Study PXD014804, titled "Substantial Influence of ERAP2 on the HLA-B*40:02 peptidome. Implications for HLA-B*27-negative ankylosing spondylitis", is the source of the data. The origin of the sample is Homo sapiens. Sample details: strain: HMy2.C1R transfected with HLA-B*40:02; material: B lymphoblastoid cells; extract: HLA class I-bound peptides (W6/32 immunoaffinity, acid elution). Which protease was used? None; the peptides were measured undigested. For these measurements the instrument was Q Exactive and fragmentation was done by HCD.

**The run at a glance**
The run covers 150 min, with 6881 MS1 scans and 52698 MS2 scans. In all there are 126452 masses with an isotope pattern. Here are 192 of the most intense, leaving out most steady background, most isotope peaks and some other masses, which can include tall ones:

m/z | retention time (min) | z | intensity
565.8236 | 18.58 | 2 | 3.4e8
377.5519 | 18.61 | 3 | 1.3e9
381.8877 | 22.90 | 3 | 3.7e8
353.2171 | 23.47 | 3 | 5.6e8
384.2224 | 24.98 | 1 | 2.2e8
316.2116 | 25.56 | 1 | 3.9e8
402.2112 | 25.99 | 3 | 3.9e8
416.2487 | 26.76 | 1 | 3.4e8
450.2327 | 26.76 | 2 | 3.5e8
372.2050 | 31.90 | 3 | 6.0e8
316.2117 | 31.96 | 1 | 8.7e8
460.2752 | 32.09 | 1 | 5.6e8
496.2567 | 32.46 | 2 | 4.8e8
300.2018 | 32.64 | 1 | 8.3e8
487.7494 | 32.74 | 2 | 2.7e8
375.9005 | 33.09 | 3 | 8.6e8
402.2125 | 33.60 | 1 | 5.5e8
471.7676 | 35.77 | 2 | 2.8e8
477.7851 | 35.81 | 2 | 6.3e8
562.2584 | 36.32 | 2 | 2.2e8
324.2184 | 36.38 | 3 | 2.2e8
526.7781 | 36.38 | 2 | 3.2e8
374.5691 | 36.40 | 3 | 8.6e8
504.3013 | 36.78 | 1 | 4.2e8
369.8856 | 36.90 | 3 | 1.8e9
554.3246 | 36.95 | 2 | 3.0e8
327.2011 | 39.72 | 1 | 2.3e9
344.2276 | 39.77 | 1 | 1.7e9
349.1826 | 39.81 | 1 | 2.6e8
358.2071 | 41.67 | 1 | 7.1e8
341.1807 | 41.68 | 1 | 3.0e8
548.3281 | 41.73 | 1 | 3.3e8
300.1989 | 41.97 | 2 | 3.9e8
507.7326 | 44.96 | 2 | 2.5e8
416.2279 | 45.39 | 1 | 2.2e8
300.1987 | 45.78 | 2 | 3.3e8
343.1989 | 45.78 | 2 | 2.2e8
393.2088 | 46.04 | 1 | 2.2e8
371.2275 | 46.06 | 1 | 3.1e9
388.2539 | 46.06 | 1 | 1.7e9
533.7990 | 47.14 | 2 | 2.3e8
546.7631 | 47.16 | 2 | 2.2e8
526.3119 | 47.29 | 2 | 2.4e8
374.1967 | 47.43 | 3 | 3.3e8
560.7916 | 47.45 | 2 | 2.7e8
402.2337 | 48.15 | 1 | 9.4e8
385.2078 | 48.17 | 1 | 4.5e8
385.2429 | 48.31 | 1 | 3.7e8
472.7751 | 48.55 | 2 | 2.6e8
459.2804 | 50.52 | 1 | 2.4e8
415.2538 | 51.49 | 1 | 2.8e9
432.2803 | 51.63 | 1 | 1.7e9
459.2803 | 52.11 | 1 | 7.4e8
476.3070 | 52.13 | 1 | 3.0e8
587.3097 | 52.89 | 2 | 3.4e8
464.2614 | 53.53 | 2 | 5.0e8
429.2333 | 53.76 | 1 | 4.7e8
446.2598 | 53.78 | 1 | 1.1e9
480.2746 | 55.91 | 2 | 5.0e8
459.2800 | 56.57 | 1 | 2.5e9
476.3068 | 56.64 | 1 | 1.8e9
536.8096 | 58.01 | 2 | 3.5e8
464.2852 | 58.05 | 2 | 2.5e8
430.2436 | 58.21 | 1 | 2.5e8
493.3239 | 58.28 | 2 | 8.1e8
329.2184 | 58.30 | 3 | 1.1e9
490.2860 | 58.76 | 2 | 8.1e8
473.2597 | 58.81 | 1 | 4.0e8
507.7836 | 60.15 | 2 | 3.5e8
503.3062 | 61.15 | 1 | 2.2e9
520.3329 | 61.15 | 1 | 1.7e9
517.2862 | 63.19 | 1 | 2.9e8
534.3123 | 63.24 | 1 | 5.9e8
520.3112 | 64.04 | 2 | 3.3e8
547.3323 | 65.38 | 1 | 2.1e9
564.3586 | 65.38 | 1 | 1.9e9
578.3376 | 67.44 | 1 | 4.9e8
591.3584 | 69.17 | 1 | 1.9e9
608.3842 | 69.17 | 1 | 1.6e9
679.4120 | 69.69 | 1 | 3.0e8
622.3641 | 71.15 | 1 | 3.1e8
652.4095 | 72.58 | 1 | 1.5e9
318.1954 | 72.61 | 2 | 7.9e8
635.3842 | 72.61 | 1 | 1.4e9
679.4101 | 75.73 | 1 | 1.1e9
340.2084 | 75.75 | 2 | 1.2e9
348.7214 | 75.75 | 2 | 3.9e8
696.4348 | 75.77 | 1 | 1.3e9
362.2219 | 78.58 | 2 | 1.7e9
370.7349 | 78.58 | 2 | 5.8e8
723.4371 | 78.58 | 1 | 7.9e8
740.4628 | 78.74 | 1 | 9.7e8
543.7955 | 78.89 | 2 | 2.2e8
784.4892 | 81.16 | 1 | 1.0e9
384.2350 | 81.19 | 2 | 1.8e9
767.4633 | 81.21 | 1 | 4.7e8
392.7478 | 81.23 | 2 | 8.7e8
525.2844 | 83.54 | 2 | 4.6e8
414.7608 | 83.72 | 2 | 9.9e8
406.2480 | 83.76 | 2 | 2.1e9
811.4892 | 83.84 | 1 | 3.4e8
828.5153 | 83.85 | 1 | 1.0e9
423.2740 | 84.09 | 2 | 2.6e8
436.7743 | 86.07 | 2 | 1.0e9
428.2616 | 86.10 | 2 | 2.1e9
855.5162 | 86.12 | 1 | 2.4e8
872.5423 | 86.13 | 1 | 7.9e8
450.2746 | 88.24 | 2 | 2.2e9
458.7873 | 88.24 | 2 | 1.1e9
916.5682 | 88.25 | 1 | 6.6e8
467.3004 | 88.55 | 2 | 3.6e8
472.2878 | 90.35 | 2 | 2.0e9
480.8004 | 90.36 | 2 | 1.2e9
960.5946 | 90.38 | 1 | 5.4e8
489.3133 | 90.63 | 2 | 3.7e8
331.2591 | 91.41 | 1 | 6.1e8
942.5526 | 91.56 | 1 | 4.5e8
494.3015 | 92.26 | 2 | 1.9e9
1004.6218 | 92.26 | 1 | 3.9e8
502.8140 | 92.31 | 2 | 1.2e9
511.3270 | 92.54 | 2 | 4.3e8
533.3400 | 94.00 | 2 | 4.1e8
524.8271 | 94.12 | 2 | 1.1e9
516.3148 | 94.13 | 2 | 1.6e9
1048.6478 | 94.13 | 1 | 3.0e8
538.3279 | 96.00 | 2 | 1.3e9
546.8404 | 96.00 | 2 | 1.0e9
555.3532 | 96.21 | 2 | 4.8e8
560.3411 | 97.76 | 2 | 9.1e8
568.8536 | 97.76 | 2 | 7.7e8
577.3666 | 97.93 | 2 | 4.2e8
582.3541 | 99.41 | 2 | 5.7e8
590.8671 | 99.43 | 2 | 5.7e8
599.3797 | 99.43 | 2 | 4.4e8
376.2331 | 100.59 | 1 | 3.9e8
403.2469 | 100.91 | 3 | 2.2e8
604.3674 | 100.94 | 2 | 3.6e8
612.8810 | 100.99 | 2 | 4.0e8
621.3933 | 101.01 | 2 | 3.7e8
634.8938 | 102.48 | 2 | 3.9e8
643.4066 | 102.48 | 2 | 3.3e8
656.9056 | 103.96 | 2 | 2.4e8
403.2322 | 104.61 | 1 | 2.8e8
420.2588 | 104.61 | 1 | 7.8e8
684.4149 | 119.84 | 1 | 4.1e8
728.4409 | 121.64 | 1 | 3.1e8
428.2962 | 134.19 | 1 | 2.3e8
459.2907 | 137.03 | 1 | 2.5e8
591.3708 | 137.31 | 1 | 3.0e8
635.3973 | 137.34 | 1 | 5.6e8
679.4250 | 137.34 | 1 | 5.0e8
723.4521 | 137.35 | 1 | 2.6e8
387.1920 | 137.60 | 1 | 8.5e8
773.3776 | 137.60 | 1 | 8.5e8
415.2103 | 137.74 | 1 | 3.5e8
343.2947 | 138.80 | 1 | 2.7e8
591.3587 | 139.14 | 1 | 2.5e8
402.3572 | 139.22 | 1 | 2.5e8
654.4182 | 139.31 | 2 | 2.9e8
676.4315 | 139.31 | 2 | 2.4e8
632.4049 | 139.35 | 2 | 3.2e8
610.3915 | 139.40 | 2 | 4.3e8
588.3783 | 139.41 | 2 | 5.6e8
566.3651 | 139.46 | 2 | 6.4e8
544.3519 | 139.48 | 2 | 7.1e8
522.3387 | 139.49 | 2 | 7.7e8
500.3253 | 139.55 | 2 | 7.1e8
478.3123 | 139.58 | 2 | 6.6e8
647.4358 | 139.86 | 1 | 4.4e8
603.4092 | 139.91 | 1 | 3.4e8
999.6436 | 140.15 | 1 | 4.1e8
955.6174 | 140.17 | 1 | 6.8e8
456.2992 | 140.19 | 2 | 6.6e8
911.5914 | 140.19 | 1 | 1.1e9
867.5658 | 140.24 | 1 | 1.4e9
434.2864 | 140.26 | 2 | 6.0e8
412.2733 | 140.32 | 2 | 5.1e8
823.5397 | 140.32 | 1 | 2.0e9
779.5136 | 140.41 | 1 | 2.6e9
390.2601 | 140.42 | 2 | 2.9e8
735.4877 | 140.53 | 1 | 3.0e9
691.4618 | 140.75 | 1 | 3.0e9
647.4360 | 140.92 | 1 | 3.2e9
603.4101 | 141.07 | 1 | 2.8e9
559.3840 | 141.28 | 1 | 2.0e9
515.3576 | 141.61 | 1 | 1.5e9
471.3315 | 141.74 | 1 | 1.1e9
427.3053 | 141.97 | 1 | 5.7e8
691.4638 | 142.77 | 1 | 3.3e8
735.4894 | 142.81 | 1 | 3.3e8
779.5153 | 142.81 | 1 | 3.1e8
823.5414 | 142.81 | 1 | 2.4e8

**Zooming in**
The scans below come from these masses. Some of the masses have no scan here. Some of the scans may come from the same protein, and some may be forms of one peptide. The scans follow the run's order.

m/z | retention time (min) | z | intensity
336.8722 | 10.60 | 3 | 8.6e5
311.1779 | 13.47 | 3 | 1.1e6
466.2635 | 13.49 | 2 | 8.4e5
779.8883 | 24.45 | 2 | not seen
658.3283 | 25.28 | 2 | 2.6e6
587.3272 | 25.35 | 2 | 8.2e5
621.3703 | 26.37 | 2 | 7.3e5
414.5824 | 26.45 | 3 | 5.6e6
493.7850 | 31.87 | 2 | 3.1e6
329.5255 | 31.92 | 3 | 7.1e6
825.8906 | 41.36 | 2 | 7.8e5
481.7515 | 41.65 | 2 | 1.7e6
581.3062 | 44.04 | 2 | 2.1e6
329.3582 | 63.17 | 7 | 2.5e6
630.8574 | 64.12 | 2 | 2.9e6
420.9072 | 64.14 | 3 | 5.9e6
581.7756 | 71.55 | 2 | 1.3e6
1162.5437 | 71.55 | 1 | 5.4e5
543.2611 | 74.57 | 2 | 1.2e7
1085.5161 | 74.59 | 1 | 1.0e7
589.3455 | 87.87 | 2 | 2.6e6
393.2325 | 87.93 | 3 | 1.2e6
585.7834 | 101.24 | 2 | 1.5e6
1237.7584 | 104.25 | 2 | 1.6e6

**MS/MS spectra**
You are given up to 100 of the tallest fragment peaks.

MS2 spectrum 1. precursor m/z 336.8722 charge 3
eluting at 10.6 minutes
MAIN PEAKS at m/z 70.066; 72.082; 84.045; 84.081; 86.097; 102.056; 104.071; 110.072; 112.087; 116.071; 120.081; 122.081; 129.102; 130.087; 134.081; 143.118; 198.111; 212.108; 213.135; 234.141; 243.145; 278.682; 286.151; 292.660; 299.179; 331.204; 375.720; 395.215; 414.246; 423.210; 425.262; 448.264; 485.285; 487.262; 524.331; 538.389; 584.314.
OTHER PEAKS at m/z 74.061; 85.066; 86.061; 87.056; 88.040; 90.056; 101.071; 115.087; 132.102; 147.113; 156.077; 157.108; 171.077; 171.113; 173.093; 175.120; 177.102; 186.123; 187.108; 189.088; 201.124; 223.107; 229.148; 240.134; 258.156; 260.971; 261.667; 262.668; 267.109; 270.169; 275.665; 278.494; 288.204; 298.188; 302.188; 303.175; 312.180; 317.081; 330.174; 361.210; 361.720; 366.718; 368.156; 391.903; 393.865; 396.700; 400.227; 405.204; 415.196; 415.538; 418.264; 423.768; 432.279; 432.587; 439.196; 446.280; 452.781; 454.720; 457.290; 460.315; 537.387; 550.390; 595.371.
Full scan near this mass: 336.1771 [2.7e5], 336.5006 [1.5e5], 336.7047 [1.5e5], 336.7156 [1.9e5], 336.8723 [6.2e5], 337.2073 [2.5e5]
Fragment assignments: 132.102 (y1), 288.204 (y2), 425.262 (y3), 213.135 (y3^2), 524.331 (y4), 262.668 (y4^2), 595.371 (y5), 298.188 (y5^2), 286.151 (b2), 414.246 (b3), 485.285 (b4), 243.145 (b4^2), 361.210 (b6^2), 234.141 (b4-H2O^2), 258.156 (a2), 457.290 (a4), 72.082 (imm V), 84.045 (imm E-H2O), 84.081 (imm K-NH3), 86.097 (imm L/I), 102.056 (imm E), 110.072 (imm H), 112.087 (imm R-NH3)
Best match: REKAVHRL
Confidence: 99%
Source protein: Ribosome biogenesis protein NOP53 (NOP53, Q9NZM5)

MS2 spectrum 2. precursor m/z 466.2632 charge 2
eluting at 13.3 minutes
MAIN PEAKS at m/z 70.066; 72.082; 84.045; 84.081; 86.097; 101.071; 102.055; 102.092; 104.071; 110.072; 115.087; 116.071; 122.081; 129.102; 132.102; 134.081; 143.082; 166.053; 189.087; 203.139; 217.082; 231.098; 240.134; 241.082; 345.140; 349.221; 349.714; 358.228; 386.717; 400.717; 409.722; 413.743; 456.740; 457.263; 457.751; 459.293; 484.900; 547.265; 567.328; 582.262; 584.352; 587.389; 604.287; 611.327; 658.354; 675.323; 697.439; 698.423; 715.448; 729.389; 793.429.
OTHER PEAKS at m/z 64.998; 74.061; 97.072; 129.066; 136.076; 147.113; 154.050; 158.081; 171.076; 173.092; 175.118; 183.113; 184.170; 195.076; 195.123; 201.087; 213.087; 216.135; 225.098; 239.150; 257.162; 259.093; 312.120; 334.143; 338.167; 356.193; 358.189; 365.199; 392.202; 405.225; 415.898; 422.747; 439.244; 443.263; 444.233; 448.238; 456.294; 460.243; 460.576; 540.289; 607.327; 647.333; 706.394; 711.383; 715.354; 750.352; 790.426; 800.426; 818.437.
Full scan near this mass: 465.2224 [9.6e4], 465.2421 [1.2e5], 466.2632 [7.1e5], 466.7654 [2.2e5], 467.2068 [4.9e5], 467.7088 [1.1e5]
Fragment assignments: 132.102 (y1), 203.139 (y2), 459.293 (y5), 587.389 (y6), 715.448 (y7), 358.228 (y7^2), 422.747 (y8^2), 217.082 (b2), 345.140 (b3), 658.354 (b6), 729.389 (b7), 365.199 (b7^2), 800.426 (b8), 400.717 (b8^2), 698.423 (y7-NH3), 349.714 (y7-NH3^2), 413.743 (y8-H2O^2), 711.383 (b7-H2O), 356.193 (b7-H2O^2), 392.202 (b8-NH3^2), 189.087 (a2), 457.263 (precursor-H2O^2), 457.751 (precursor-NH3^2), 257.162 (GKA internal), 84.045 (imm E-H2O), 84.081 (imm K-NH3), 86.097 (imm L/I), 101.071 (imm Q), 102.055 (imm E)
Best match: SEQKGKAAL
Confidence: 99%
Source protein: Cytospin-A (SPECC1L, Q69YQ0)
Further peaks fit a co-eluting peptide: EEAGGRPAM[Oxidation], 2+, precursor 467.21. Ions: 166.053 (y1), 259.093 (b2), 334.143 (y3), 547.265 (y5), 604.287 (y6), 675.323 (y7)

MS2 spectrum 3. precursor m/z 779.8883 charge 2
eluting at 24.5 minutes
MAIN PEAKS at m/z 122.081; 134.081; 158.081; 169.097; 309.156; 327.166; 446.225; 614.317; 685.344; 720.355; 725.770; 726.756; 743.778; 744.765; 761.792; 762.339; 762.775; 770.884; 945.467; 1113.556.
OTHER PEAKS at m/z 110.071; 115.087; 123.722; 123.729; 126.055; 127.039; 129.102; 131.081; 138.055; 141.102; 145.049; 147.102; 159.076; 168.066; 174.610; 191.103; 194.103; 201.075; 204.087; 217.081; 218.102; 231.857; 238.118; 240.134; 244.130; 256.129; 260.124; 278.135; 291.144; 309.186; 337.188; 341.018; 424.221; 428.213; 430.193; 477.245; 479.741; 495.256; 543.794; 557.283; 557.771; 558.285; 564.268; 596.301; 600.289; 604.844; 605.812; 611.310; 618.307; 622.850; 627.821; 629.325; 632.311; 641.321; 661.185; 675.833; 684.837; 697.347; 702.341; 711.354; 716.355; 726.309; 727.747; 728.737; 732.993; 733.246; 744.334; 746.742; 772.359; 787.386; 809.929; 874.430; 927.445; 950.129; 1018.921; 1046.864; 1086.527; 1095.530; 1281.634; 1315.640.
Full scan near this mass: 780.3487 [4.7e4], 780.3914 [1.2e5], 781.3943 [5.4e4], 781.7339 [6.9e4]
Fragment assignments: 191.103 (y2), 278.135 (y3), 446.225 (y5), 614.317 (y7), 685.344 (y8), 1315.640 (y15), 244.130 (b2), 430.193 (b4), 558.285 (b5), 629.325 (b6), 716.355 (b7), 787.386 (b8), 874.430 (b9), 945.467 (b10), 1113.556 (b12), 557.283 (b12^2), 605.812 (b13^2), 1281.634 (b14), 641.321 (b14^2), 684.837 (b15^2), 720.355 (b16^2), 260.124 (y3-H2O), 428.213 (y5-H2O), 596.301 (y7-H2O), 611.310 (b6-H2O), 927.445 (b10-H2O), 1095.530 (b12-H2O), 632.311 (b14-H2O^2), 675.833 (b15-H2O^2), 711.354 (b16-H2O^2), 770.884 (precursor-H2O^2), 238.118 (SAP-H2O internal), 240.134 (APA internal), 256.129 (SAP internal), 327.166 (ASAP internal), 337.188 (APAP internal), 424.221 (PAPAS internal), 495.256 (PAPASA internal)
Best match: DKADKASASAPAPASAT
Confidence: 80%
Not ruled out: KDADKASASAPAPASAT [20%]
Source protein: Integral membrane protein 2C (ITM2C, Q9NQX7), if the peptide is right

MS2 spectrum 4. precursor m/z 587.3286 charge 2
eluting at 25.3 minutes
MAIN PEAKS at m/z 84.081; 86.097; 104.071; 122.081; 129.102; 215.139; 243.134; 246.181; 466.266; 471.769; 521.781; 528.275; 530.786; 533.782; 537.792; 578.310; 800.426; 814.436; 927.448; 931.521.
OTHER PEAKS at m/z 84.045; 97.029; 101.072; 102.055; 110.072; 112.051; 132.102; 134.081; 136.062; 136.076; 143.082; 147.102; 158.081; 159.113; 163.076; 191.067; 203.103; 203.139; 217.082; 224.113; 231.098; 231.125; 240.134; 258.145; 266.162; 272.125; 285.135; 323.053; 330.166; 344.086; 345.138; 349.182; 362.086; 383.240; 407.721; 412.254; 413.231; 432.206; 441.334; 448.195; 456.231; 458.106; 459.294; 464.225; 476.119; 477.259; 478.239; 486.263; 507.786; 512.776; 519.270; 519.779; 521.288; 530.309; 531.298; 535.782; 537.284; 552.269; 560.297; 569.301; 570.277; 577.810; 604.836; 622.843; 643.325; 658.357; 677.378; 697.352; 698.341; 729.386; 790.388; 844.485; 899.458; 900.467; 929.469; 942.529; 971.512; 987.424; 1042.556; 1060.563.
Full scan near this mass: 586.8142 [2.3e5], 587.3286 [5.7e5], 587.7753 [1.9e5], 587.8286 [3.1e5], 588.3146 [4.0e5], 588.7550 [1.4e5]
Relative to scan 2, the neutral mass is about 242.13 Da heavier. Recurring here: scan 2's y1, y2 and y5. Moved by the same mass, divided by the ion's charge: that scan's b6 to 900.467 (b8 here), b7 to 971.512 (b9 here), b7^2 to 486.263 (b9^2 here), b8 to 1042.556 (b10 here), b8^2 to 521.781 (b10^2 here).
Fragment assignments: 132.102 (y1), 203.139 (y2), 459.294 (y5), 844.485 (y8), 931.521 (y9), 466.266 (y9^2), 1060.563 (y10), 530.786 (y10^2), 243.134 (b2), 330.166 (b3), 900.467 (b8), 971.512 (b9), 486.263 (b9^2), 1042.556 (b10), 521.781 (b10^2), 697.352 (b6-H2O), 698.341 (b6-NH3), 349.182 (b6-H2O^2), 477.259 (b9-H2O^2), 512.776 (b10-H2O^2), 215.139 (a2), 345.138 (SEQ internal), 84.045 (imm E-H2O), 84.081 (imm K-NH3), 86.097 (imm L/I), 101.072 (imm Q), 102.055 (imm E)
Best match: IESEQKGKAAL
Confidence: 99%
Source protein: Cytospin-A (SPECC1L, Q69YQ0)
Further peaks fit a co-eluting peptide: TEKHFFHKV, 2+, precursor 586.81. Ions: 231.098 (b2), 246.181 (y2), 383.240 (y3), 530.309 (y4), 677.378 (y5), 790.388 (b6), 814.436 (y6), 927.448 (b7), 942.529 (y7)

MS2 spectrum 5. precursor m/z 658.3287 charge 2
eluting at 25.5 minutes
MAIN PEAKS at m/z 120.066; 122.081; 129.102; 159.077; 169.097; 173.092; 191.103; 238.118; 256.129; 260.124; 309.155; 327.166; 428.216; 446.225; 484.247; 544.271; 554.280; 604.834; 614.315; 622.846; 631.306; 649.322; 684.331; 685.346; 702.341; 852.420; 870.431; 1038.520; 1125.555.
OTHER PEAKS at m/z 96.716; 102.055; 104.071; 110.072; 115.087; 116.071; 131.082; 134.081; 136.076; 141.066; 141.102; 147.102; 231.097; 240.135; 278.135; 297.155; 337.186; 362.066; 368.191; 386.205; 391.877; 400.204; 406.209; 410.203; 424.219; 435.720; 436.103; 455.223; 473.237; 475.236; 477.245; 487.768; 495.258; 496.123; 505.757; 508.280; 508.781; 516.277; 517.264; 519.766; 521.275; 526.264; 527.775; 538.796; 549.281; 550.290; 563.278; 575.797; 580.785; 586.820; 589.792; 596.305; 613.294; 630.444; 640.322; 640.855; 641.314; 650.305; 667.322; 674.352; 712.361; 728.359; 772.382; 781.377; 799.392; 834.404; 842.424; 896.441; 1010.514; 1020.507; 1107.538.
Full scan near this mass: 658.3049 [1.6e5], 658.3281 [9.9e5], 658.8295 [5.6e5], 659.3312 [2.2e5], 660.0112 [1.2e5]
Fragment assignments: 120.066 (y1), 191.103 (y2), 278.135 (y3), 446.225 (y5), 517.264 (y6), 614.315 (y7), 685.346 (y8), 772.382 (y9), 386.205 (b4), 473.237 (b5), 544.271 (b6), 631.306 (b7), 702.341 (b8), 799.392 (b9), 400.204 (b9^2), 870.431 (b10), 435.720 (b10^2), 484.247 (b11^2), 1038.520 (b12), 519.766 (b12^2), 1125.555 (b13), 563.278 (b13^2), 102.055 (y1-H2O), 173.092 (y2-H2O), 260.124 (y3-H2O), 428.216 (y5-H2O), 596.305 (y7-H2O), 297.155 (b3-H2O), 368.191 (b4-H2O), 455.223 (b5-H2O), 526.264 (b6-H2O), 613.294 (b7-H2O), 684.331 (b8-H2O), 781.377 (b9-H2O), 852.420 (b10-H2O), 475.236 (b11-H2O^2), 1020.507 (b12-H2O), 1107.538 (b13-H2O), 554.280 (b13-H2O^2), 589.792 (b14-H2O^2), 159.077 (a2), 516.277 (a6), 674.352 (a8), 649.322 (precursor-H2O^2), 141.102 (AP-CO internal), 169.097 (AP internal), 238.118 (SAP-H2O internal), 240.135 (APA internal), 256.129 (SAP internal), 327.166 (ASAP internal), 337.186 (APAP internal), 424.219 (PAPAS internal), 495.258 (PAPASA internal)
Best match: ADKASASAPAPASAT
Confidence: 99%
Source protein: Integral membrane protein 2C (ITM2C, Q9NQX7)

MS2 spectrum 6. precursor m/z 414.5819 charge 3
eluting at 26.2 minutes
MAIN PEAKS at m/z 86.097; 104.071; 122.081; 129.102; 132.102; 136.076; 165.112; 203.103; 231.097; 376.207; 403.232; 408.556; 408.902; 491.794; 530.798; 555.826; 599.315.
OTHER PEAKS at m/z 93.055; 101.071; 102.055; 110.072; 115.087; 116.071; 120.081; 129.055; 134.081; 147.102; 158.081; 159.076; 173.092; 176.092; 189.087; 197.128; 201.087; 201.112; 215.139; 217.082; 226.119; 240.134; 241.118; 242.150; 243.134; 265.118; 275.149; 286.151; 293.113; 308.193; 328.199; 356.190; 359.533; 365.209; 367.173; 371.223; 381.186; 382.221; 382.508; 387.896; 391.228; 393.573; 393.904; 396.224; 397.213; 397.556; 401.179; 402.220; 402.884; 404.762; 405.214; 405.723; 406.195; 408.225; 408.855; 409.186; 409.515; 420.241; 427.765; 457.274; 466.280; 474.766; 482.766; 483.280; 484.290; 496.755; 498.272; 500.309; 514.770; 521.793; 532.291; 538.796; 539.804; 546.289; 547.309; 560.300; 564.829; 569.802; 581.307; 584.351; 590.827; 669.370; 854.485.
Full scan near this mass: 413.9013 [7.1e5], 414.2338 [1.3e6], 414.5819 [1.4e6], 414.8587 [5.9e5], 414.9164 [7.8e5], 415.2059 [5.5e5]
Fragment assignments: 132.102 (y1), 457.274 (b4), 371.223 (b6^2), 427.765 (b7^2), 491.794 (b8^2), 555.826 (b9^2), 242.150 (y2-H2O), 243.134 (y2-NH3), 484.290 (y8-NH3^2), 240.134 (b2-H2O), 241.118 (b2-NH3), 483.280 (b8-NH3^2), 547.309 (b9-NH3^2), 328.199 (AKQ internal), 86.097 (imm L/I), 101.071 (imm Q), 102.055 (imm E)
Best match: KEAKQRLQQL
Confidence: 98%
Source protein: Mitochondrial import receptor subunit TOM7 homolog (TOMM7, Q9P0U1)

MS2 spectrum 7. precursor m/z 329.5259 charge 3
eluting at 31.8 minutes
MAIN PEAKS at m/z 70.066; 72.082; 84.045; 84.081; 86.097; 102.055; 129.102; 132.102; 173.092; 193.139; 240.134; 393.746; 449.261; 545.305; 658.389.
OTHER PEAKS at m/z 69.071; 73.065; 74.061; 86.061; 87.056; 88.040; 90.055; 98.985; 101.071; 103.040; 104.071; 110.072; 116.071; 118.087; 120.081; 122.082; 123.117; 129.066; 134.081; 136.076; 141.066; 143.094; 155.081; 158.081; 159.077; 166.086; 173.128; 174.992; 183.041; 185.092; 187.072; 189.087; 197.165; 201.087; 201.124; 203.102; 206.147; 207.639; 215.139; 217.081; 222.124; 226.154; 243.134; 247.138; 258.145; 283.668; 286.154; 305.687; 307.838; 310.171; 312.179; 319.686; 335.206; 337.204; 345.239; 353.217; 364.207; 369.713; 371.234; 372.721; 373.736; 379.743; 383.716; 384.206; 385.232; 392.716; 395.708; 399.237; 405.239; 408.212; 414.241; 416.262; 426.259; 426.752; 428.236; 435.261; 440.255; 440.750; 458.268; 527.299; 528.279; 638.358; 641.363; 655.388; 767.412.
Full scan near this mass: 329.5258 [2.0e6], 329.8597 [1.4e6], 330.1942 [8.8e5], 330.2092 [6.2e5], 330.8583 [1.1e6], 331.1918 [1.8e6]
Fragment assignments: 132.102 (y1), 416.262 (y3), 545.305 (y4), 658.389 (y5), 393.746 (y6^2), 458.268 (y7^2), 201.087 (b2), 364.207 (b6^2), 428.236 (b7^2), 243.134 (y2-NH3), 399.237 (y3-NH3), 527.299 (y4-H2O), 528.279 (y4-NH3), 641.363 (y5-NH3), 385.232 (y6-NH3^2), 449.261 (y7-H2O^2), 173.092 (a2), 84.045 (imm E-H2O), 84.081 (imm K-NH3), 86.097 (imm L/I), 101.071 (imm Q), 102.055 (imm E)
Best match: AEKLERQL
Confidence: 99%
Source protein: Ribosome biogenesis protein NOP53 (NOP53, Q9NZM5)

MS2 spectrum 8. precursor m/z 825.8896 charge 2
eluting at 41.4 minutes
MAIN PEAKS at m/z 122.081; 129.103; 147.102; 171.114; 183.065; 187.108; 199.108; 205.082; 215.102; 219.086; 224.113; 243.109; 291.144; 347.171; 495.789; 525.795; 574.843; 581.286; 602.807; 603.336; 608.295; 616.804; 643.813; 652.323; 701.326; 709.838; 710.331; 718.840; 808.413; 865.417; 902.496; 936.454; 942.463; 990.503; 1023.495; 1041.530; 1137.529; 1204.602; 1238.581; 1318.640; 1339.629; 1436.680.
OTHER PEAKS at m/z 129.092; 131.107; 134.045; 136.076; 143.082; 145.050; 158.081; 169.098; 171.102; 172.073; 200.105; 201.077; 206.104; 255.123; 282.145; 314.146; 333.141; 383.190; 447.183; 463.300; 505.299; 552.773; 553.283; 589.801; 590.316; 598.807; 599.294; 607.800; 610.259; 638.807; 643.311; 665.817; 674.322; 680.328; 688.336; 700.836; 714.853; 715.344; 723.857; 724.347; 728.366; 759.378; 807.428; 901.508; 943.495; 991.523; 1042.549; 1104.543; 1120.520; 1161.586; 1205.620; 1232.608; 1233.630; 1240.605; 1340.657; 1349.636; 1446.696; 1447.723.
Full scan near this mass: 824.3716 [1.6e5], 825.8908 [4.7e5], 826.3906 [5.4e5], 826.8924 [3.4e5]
Fragment assignments: 134.045 (y1), 205.082 (y2), 333.141 (y4), 447.183 (y5), 865.417 (y8), 936.454 (y9), 1023.495 (y10), 1137.529 (y11), 1238.581 (y12), 1339.629 (y13), 1436.680 (y14), 718.840 (y14^2), 215.102 (b2), 942.463 (b9), 1041.530 (b10), 1204.602 (b11), 602.807 (b11^2), 1318.640 (b12), 688.336 (b13^2), 1446.696 (b14), 723.857 (b14^2), 759.378 (b15^2), 1120.520 (y11-NH3), 709.838 (y14-H2O^2), 710.331 (y14-NH3^2), 714.853 (b14-H2O^2), 715.344 (b14-NH3^2), 187.108 (a2), 200.105 (GAA internal), 243.109 (NGA internal), 314.146 (NGAA internal), 136.076 (imm Y)
Best match: VDPTTNSARVYNGAAD
Confidence: 99%
Source protein: Reduced folate transporter (SLC19A1, P41440)

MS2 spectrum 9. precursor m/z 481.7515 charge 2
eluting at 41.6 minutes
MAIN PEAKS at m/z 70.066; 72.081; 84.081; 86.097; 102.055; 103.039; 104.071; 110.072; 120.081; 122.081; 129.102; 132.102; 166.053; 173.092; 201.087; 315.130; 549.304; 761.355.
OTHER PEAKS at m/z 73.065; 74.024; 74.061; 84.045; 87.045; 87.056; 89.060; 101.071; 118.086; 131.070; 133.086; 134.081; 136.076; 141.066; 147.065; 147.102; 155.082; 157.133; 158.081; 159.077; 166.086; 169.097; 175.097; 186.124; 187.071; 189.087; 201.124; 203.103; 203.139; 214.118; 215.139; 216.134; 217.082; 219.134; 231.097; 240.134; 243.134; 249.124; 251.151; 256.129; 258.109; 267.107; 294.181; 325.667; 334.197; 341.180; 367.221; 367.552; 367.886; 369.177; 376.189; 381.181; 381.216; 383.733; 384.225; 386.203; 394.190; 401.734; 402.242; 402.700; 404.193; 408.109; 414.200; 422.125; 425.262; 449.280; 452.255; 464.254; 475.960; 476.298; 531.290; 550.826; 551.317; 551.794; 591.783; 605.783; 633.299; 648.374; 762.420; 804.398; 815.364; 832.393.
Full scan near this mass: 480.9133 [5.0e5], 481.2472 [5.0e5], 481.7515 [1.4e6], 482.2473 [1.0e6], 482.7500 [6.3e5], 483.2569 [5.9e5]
Fragment assignments: 166.086 (y1), 294.181 (y2), 381.216 (y3), 452.255 (y4), 549.304 (y5), 648.374 (y6), 762.420 (y7), 201.087 (b2), 315.130 (b3), 414.200 (b4), 531.290 (y5-H2O), 173.092 (a2), 386.203 (a4), 256.129 (PAS internal), 384.225 (PASK internal), 70.066 (imm P), 72.081 (imm V), 84.045 (imm E-H2O), 84.081 (imm K-NH3), 87.056 (imm N), 102.055 (imm E), 120.081 (imm F)
Best match: AENVPASKF
Confidence: 99%
Source protein: Guanine nucleotide exchange factor subunit RIC1 (RIC1, Q4ADV7)

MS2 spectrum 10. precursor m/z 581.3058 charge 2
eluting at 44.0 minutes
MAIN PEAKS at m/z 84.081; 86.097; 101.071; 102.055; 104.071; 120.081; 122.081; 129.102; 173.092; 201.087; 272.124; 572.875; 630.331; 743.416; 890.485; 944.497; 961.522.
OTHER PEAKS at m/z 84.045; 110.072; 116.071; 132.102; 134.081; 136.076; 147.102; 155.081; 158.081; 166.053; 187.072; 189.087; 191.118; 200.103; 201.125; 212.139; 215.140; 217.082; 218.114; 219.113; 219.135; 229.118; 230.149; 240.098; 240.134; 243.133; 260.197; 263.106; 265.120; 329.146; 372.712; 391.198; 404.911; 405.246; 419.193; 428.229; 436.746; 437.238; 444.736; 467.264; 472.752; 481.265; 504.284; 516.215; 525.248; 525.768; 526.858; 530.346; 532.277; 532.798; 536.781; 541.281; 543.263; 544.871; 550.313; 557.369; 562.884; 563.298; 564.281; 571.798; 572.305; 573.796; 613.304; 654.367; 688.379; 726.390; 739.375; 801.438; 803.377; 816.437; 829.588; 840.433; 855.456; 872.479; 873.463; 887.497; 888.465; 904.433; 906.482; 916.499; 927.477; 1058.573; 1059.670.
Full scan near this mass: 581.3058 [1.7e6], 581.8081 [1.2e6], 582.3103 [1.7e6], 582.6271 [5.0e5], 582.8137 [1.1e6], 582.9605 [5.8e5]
Fragment assignments: 218.114 (y2), 630.331 (y5), 743.416 (y6), 890.485 (y7), 961.522 (y8), 481.265 (y8^2), 201.087 (b2), 272.124 (b3), 419.193 (b4), 532.277 (b5), 688.379 (b6), 816.437 (b7), 944.497 (b8), 472.752 (b8^2), 536.781 (b9^2), 200.103 (y2-H2O), 329.146 (y3-NH3), 613.304 (y5-NH3), 726.390 (y6-NH3), 873.463 (y7-NH3), 927.477 (b8-NH3), 173.092 (a2), 391.198 (a4), 504.284 (a5), 916.499 (a8), 572.305 (precursor-H2O^2), 191.118 (AF-CO internal), 219.113 (AF internal), 541.281 (RQQQ internal), 84.045 (imm E-H2O), 86.097 (imm L/I), 101.071 (imm Q), 102.055 (imm E), 120.081 (imm F)
Best match: AEAFLRQQQA
Confidence: 99%
Source protein: Ribosome biogenesis protein BMS1 homolog (BMS1, Q14692)

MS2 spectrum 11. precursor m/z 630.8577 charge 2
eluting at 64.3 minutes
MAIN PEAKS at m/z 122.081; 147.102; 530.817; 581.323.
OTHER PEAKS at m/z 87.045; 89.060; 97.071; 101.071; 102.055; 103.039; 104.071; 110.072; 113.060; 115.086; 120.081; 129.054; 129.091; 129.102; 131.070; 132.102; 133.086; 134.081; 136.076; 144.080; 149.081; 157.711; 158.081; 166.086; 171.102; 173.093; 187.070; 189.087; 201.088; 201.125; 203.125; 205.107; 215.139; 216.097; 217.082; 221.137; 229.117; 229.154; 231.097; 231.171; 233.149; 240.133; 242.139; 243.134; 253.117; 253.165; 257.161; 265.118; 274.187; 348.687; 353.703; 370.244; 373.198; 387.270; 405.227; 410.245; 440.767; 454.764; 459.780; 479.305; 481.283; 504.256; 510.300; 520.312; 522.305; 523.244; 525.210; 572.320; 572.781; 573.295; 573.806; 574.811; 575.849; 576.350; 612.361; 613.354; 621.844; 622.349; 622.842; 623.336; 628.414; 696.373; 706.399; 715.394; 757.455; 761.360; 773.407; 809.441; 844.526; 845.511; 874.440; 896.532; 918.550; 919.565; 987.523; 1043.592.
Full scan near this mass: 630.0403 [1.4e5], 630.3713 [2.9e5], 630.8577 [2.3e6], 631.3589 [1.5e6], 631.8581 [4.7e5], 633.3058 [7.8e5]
Fragment assignments: 274.187 (y2), 387.270 (y3), 628.414 (y5), 757.455 (y6), 530.817 (y8^2), 201.088 (b2), 504.256 (b4), 761.360 (b6), 874.440 (b7), 987.523 (b8), 572.320 (b9^2), 257.161 (y2-NH3), 370.244 (y3-NH3), 896.532 (y7-NH3), 1043.592 (y8-NH3), 522.305 (y8-NH3^2), 173.093 (a2), 621.844 (precursor-H2O^2), 622.349 (precursor-NH3^2), 101.071 (imm Q), 102.055 (imm E), 120.081 (imm F)
Best match: AEFREQILRV
Confidence: 99%
Source protein: Ras-related protein Ral-B (RALB, P11234)

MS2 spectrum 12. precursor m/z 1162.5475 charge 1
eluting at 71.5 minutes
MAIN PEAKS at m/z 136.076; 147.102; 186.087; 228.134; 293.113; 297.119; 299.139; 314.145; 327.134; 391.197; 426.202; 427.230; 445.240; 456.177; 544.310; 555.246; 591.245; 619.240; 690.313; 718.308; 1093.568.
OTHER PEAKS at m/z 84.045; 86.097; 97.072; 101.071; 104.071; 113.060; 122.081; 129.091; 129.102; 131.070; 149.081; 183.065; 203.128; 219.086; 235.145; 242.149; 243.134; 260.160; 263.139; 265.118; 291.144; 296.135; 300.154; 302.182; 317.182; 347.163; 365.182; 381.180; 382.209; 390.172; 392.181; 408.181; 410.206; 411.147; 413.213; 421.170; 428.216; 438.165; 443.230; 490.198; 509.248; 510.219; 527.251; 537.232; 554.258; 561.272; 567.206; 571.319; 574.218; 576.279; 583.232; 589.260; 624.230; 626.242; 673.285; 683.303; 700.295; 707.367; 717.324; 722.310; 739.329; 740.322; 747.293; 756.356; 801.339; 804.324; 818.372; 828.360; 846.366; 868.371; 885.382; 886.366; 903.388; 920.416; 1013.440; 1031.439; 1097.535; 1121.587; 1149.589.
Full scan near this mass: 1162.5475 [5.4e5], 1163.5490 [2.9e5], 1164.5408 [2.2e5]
Fragment assignments: 260.160 (y2), 317.182 (y3), 445.240 (y4), 544.310 (y5), 707.367 (y6), 293.113 (b2), 456.177 (b3), 619.240 (b4), 718.308 (b5), 846.366 (b6), 903.388 (b7), 1031.439 (b8), 242.149 (y2-H2O), 427.230 (y4-H2O), 428.216 (y4-NH3), 700.295 (b5-H2O), 828.360 (b6-H2O), 885.382 (b7-H2O), 886.366 (b7-NH3), 1013.440 (b8-H2O), 265.118 (a2), 591.245 (a4), 690.313 (a5), 818.372 (a6), 314.145 (QGQ internal), 391.197 (YVQ internal), 413.213 (VQGQ internal), 426.202 (YYV internal), 554.258 (YYVQ internal), 555.246 (EYYV internal), 84.045 (imm E-H2O), 86.097 (imm L/I), 101.071 (imm Q), 136.076 (imm Y)
Best match: YEYYVQGQI
Confidence: 99%
Source protein: Nuclear pore complex protein Nup133 (NUP133, Q8WUM0)

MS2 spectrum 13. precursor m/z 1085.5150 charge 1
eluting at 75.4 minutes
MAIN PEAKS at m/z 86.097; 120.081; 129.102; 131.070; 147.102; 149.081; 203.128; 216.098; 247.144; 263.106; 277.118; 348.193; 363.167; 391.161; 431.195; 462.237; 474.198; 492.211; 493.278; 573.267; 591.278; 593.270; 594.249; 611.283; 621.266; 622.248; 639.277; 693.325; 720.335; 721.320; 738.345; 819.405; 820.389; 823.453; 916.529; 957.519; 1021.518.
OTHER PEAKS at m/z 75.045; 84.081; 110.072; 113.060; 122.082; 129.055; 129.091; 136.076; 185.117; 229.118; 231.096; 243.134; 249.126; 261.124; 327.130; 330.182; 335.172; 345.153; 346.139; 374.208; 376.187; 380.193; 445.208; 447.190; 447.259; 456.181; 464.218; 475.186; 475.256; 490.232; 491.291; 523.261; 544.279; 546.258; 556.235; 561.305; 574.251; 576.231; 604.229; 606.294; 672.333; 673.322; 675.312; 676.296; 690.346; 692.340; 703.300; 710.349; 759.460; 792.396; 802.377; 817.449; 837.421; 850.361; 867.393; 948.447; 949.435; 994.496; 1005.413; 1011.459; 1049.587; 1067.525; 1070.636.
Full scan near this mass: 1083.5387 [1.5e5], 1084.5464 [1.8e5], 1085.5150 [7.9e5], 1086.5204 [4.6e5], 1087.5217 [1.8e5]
Fragment assignments: 277.118 (b2), 391.161 (b3), 492.211 (b4), 639.277 (b5), 738.345 (b6), 837.421 (b7), 231.096 (y2-H2O), 474.198 (b4-H2O), 475.186 (b4-NH3), 621.266 (b5-H2O), 622.248 (b5-NH3), 720.335 (b6-H2O), 721.320 (b6-NH3), 819.405 (b7-H2O), 820.389 (b7-NH3), 948.447 (b8-H2O), 949.435 (b8-NH3), 249.126 (a2), 363.167 (a3), 611.283 (a5), 710.349 (a6), 330.182 (TFV-H2O internal), 348.193 (TFV internal), 447.259 (TFVV internal), 462.237 (NTFV internal), 475.256 (FVVE internal), 120.081 (imm F)
Best match: FENTFVVET
Confidence: 99%
Source protein: Integral membrane protein 2C (ITM2C, Q9NQX7)

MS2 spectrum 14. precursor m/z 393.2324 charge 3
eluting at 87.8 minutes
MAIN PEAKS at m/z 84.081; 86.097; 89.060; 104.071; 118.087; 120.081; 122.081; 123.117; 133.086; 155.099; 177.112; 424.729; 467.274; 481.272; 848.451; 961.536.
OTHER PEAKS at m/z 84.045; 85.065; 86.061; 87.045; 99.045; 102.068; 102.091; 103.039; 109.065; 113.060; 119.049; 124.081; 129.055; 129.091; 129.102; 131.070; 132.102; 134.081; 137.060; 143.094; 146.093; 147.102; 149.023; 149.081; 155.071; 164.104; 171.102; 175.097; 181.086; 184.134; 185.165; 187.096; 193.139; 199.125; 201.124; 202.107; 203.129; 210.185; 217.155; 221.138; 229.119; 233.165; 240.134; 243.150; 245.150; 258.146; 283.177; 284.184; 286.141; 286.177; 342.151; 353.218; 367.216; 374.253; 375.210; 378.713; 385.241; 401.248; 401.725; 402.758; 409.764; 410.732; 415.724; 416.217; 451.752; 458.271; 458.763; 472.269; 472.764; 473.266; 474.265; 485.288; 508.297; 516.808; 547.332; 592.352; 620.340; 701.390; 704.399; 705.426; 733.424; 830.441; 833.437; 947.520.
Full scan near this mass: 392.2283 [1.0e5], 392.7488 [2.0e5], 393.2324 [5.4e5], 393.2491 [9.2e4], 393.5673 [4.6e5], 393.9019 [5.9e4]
Fragment assignments: 118.087 (y1), 217.155 (y2), 258.146 (b2), 620.340 (b5), 733.424 (b6), 367.216 (b6^2), 848.451 (b7), 424.729 (b7^2), 961.536 (b8), 481.272 (b8^2), 240.134 (b2-H2O), 830.441 (b7-H2O), 415.724 (b7-H2O^2), 416.217 (b7-NH3^2), 472.269 (b8-H2O^2), 705.426 (a6), 84.045 (imm E-H2O), 84.081 (imm K-NH3), 86.097 (imm L/I), 120.081 (imm F)
Best match: KEKSFLDLVV
Confidence: 99%
Source protein: CASP8 and FADD-like apoptosis regulator (CFLAR, O15519)

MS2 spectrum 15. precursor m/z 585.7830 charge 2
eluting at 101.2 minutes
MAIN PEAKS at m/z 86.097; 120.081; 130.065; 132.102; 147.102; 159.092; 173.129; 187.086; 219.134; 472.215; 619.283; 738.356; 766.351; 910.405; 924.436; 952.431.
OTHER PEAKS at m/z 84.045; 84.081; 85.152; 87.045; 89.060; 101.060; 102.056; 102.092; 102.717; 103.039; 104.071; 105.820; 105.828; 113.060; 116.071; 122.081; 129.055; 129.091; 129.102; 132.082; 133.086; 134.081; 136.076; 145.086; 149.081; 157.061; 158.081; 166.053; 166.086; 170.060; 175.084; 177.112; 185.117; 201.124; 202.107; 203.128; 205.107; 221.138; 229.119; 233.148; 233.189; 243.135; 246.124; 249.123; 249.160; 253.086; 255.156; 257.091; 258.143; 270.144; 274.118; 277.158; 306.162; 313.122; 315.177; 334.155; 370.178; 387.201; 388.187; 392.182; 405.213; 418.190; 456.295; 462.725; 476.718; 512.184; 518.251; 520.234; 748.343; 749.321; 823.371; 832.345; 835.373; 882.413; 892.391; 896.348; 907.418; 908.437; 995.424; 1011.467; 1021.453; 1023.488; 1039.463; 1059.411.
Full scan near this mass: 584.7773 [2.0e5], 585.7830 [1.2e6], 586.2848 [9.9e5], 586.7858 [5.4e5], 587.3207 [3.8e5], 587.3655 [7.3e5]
Fragment assignments: 132.102 (y1), 219.134 (y2), 405.213 (y3), 472.215 (b4), 619.283 (b5), 766.351 (b6), 952.431 (b7), 476.718 (b7^2), 1039.463 (b8), 520.234 (b8^2), 201.124 (y2-H2O), 387.201 (y3-H2O), 748.343 (b6-H2O), 749.321 (b6-NH3), 1021.453 (b8-H2O), 738.356 (a6), 924.436 (a7), 1011.467 (a8), 246.124 (WS-CO internal), 274.118 (WS internal), 306.162 (FW-CO internal), 334.155 (FW internal), 84.045 (imm E-H2O), 86.097 (imm L/I), 102.056 (imm E), 120.081 (imm F), 159.092 (imm W)
Best match: READFFWSL
Confidence: 90%
Source protein: CASP8 and FADD-like apoptosis regulator (CFLAR, O15519)

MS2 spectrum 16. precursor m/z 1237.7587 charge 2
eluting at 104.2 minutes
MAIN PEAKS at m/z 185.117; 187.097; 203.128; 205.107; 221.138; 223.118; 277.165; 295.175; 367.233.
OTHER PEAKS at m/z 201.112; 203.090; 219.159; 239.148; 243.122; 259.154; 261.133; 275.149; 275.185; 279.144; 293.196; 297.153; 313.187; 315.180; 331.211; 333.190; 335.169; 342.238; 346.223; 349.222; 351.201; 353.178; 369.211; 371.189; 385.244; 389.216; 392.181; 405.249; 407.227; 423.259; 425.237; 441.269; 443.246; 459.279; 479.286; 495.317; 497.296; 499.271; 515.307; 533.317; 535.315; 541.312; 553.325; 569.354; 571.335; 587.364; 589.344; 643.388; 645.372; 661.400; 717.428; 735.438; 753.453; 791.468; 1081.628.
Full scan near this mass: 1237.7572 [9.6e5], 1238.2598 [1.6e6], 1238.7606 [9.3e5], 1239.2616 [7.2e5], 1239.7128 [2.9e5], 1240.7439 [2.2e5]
Fragment assignments: none made
Best match: no confident match

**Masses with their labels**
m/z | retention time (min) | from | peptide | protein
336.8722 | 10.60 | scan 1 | REKAVHRL | NOP53
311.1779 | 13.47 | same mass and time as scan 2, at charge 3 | SEQKGKAAL | SPECC1L
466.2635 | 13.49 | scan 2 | SEQKGKAAL | SPECC1L
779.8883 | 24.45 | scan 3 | DKADKASASAPAPASAT (uncertain) | ITM2C, if the peptide is right
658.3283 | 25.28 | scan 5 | ADKASASAPAPASAT | ITM2C
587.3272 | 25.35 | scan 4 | IESEQKGKAAL | SPECC1L
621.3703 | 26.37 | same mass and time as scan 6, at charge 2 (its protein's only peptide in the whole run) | KEAKQRLQQL | TOMM7 (rests on one peptide)
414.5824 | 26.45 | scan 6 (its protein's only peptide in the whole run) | KEAKQRLQQL | TOMM7 (rests on one peptide)
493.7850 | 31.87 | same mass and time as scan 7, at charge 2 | AEKLERQL | NOP53
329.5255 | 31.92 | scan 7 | AEKLERQL | NOP53
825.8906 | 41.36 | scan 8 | VDPTTNSARVYNGAAD | SLC19A1
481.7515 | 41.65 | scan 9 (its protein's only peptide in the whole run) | AENVPASKF | RIC1 (rests on one peptide)
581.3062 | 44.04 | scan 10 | AEAFLRQQQA | BMS1
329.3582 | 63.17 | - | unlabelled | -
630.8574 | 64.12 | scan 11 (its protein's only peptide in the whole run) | AEFREQILRV | RALB (rests on one peptide)
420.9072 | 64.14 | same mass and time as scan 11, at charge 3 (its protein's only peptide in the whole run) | AEFREQILRV | RALB (rests on one peptide)
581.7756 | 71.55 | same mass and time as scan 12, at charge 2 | YEYYVQGQI | NUP133
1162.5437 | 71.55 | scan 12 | YEYYVQGQI | NUP133
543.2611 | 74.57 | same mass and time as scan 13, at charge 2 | FENTFVVET | ITM2C
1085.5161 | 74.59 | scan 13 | FENTFVVET | ITM2C
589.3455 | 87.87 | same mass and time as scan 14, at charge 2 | KEKSFLDLVV | CFLAR
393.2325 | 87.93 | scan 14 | KEKSFLDLVV | CFLAR
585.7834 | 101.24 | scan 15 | READFFWSL | CFLAR
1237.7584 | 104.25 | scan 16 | unlabelled | -

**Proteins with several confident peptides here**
- Scans 1 and 7: 2 peptides of Ribosome biogenesis protein NOP53 (NOP53, Q9NZM5). These scans cover residues 272-279 and 344-351 of its 478 residues.
- Scans 2 and 4: 2 peptides of Cytospin-A (SPECC1L, Q69YQ0). These scans cover residues 548-558 of its 1117 residues.
- Scans 5 and 13: 2 peptides of Integral membrane protein 2C (ITM2C, Q9NQX7). These scans cover residues 18-32 and 253-261 of its 267 residues. Scan 3 may belong here too.
- Scans 14 and 15: 2 peptides of CASP8 and FADD-like apoptosis regulator (CFLAR, O15519). These scans cover residues 127-136 and 397-405 of its 480 residues.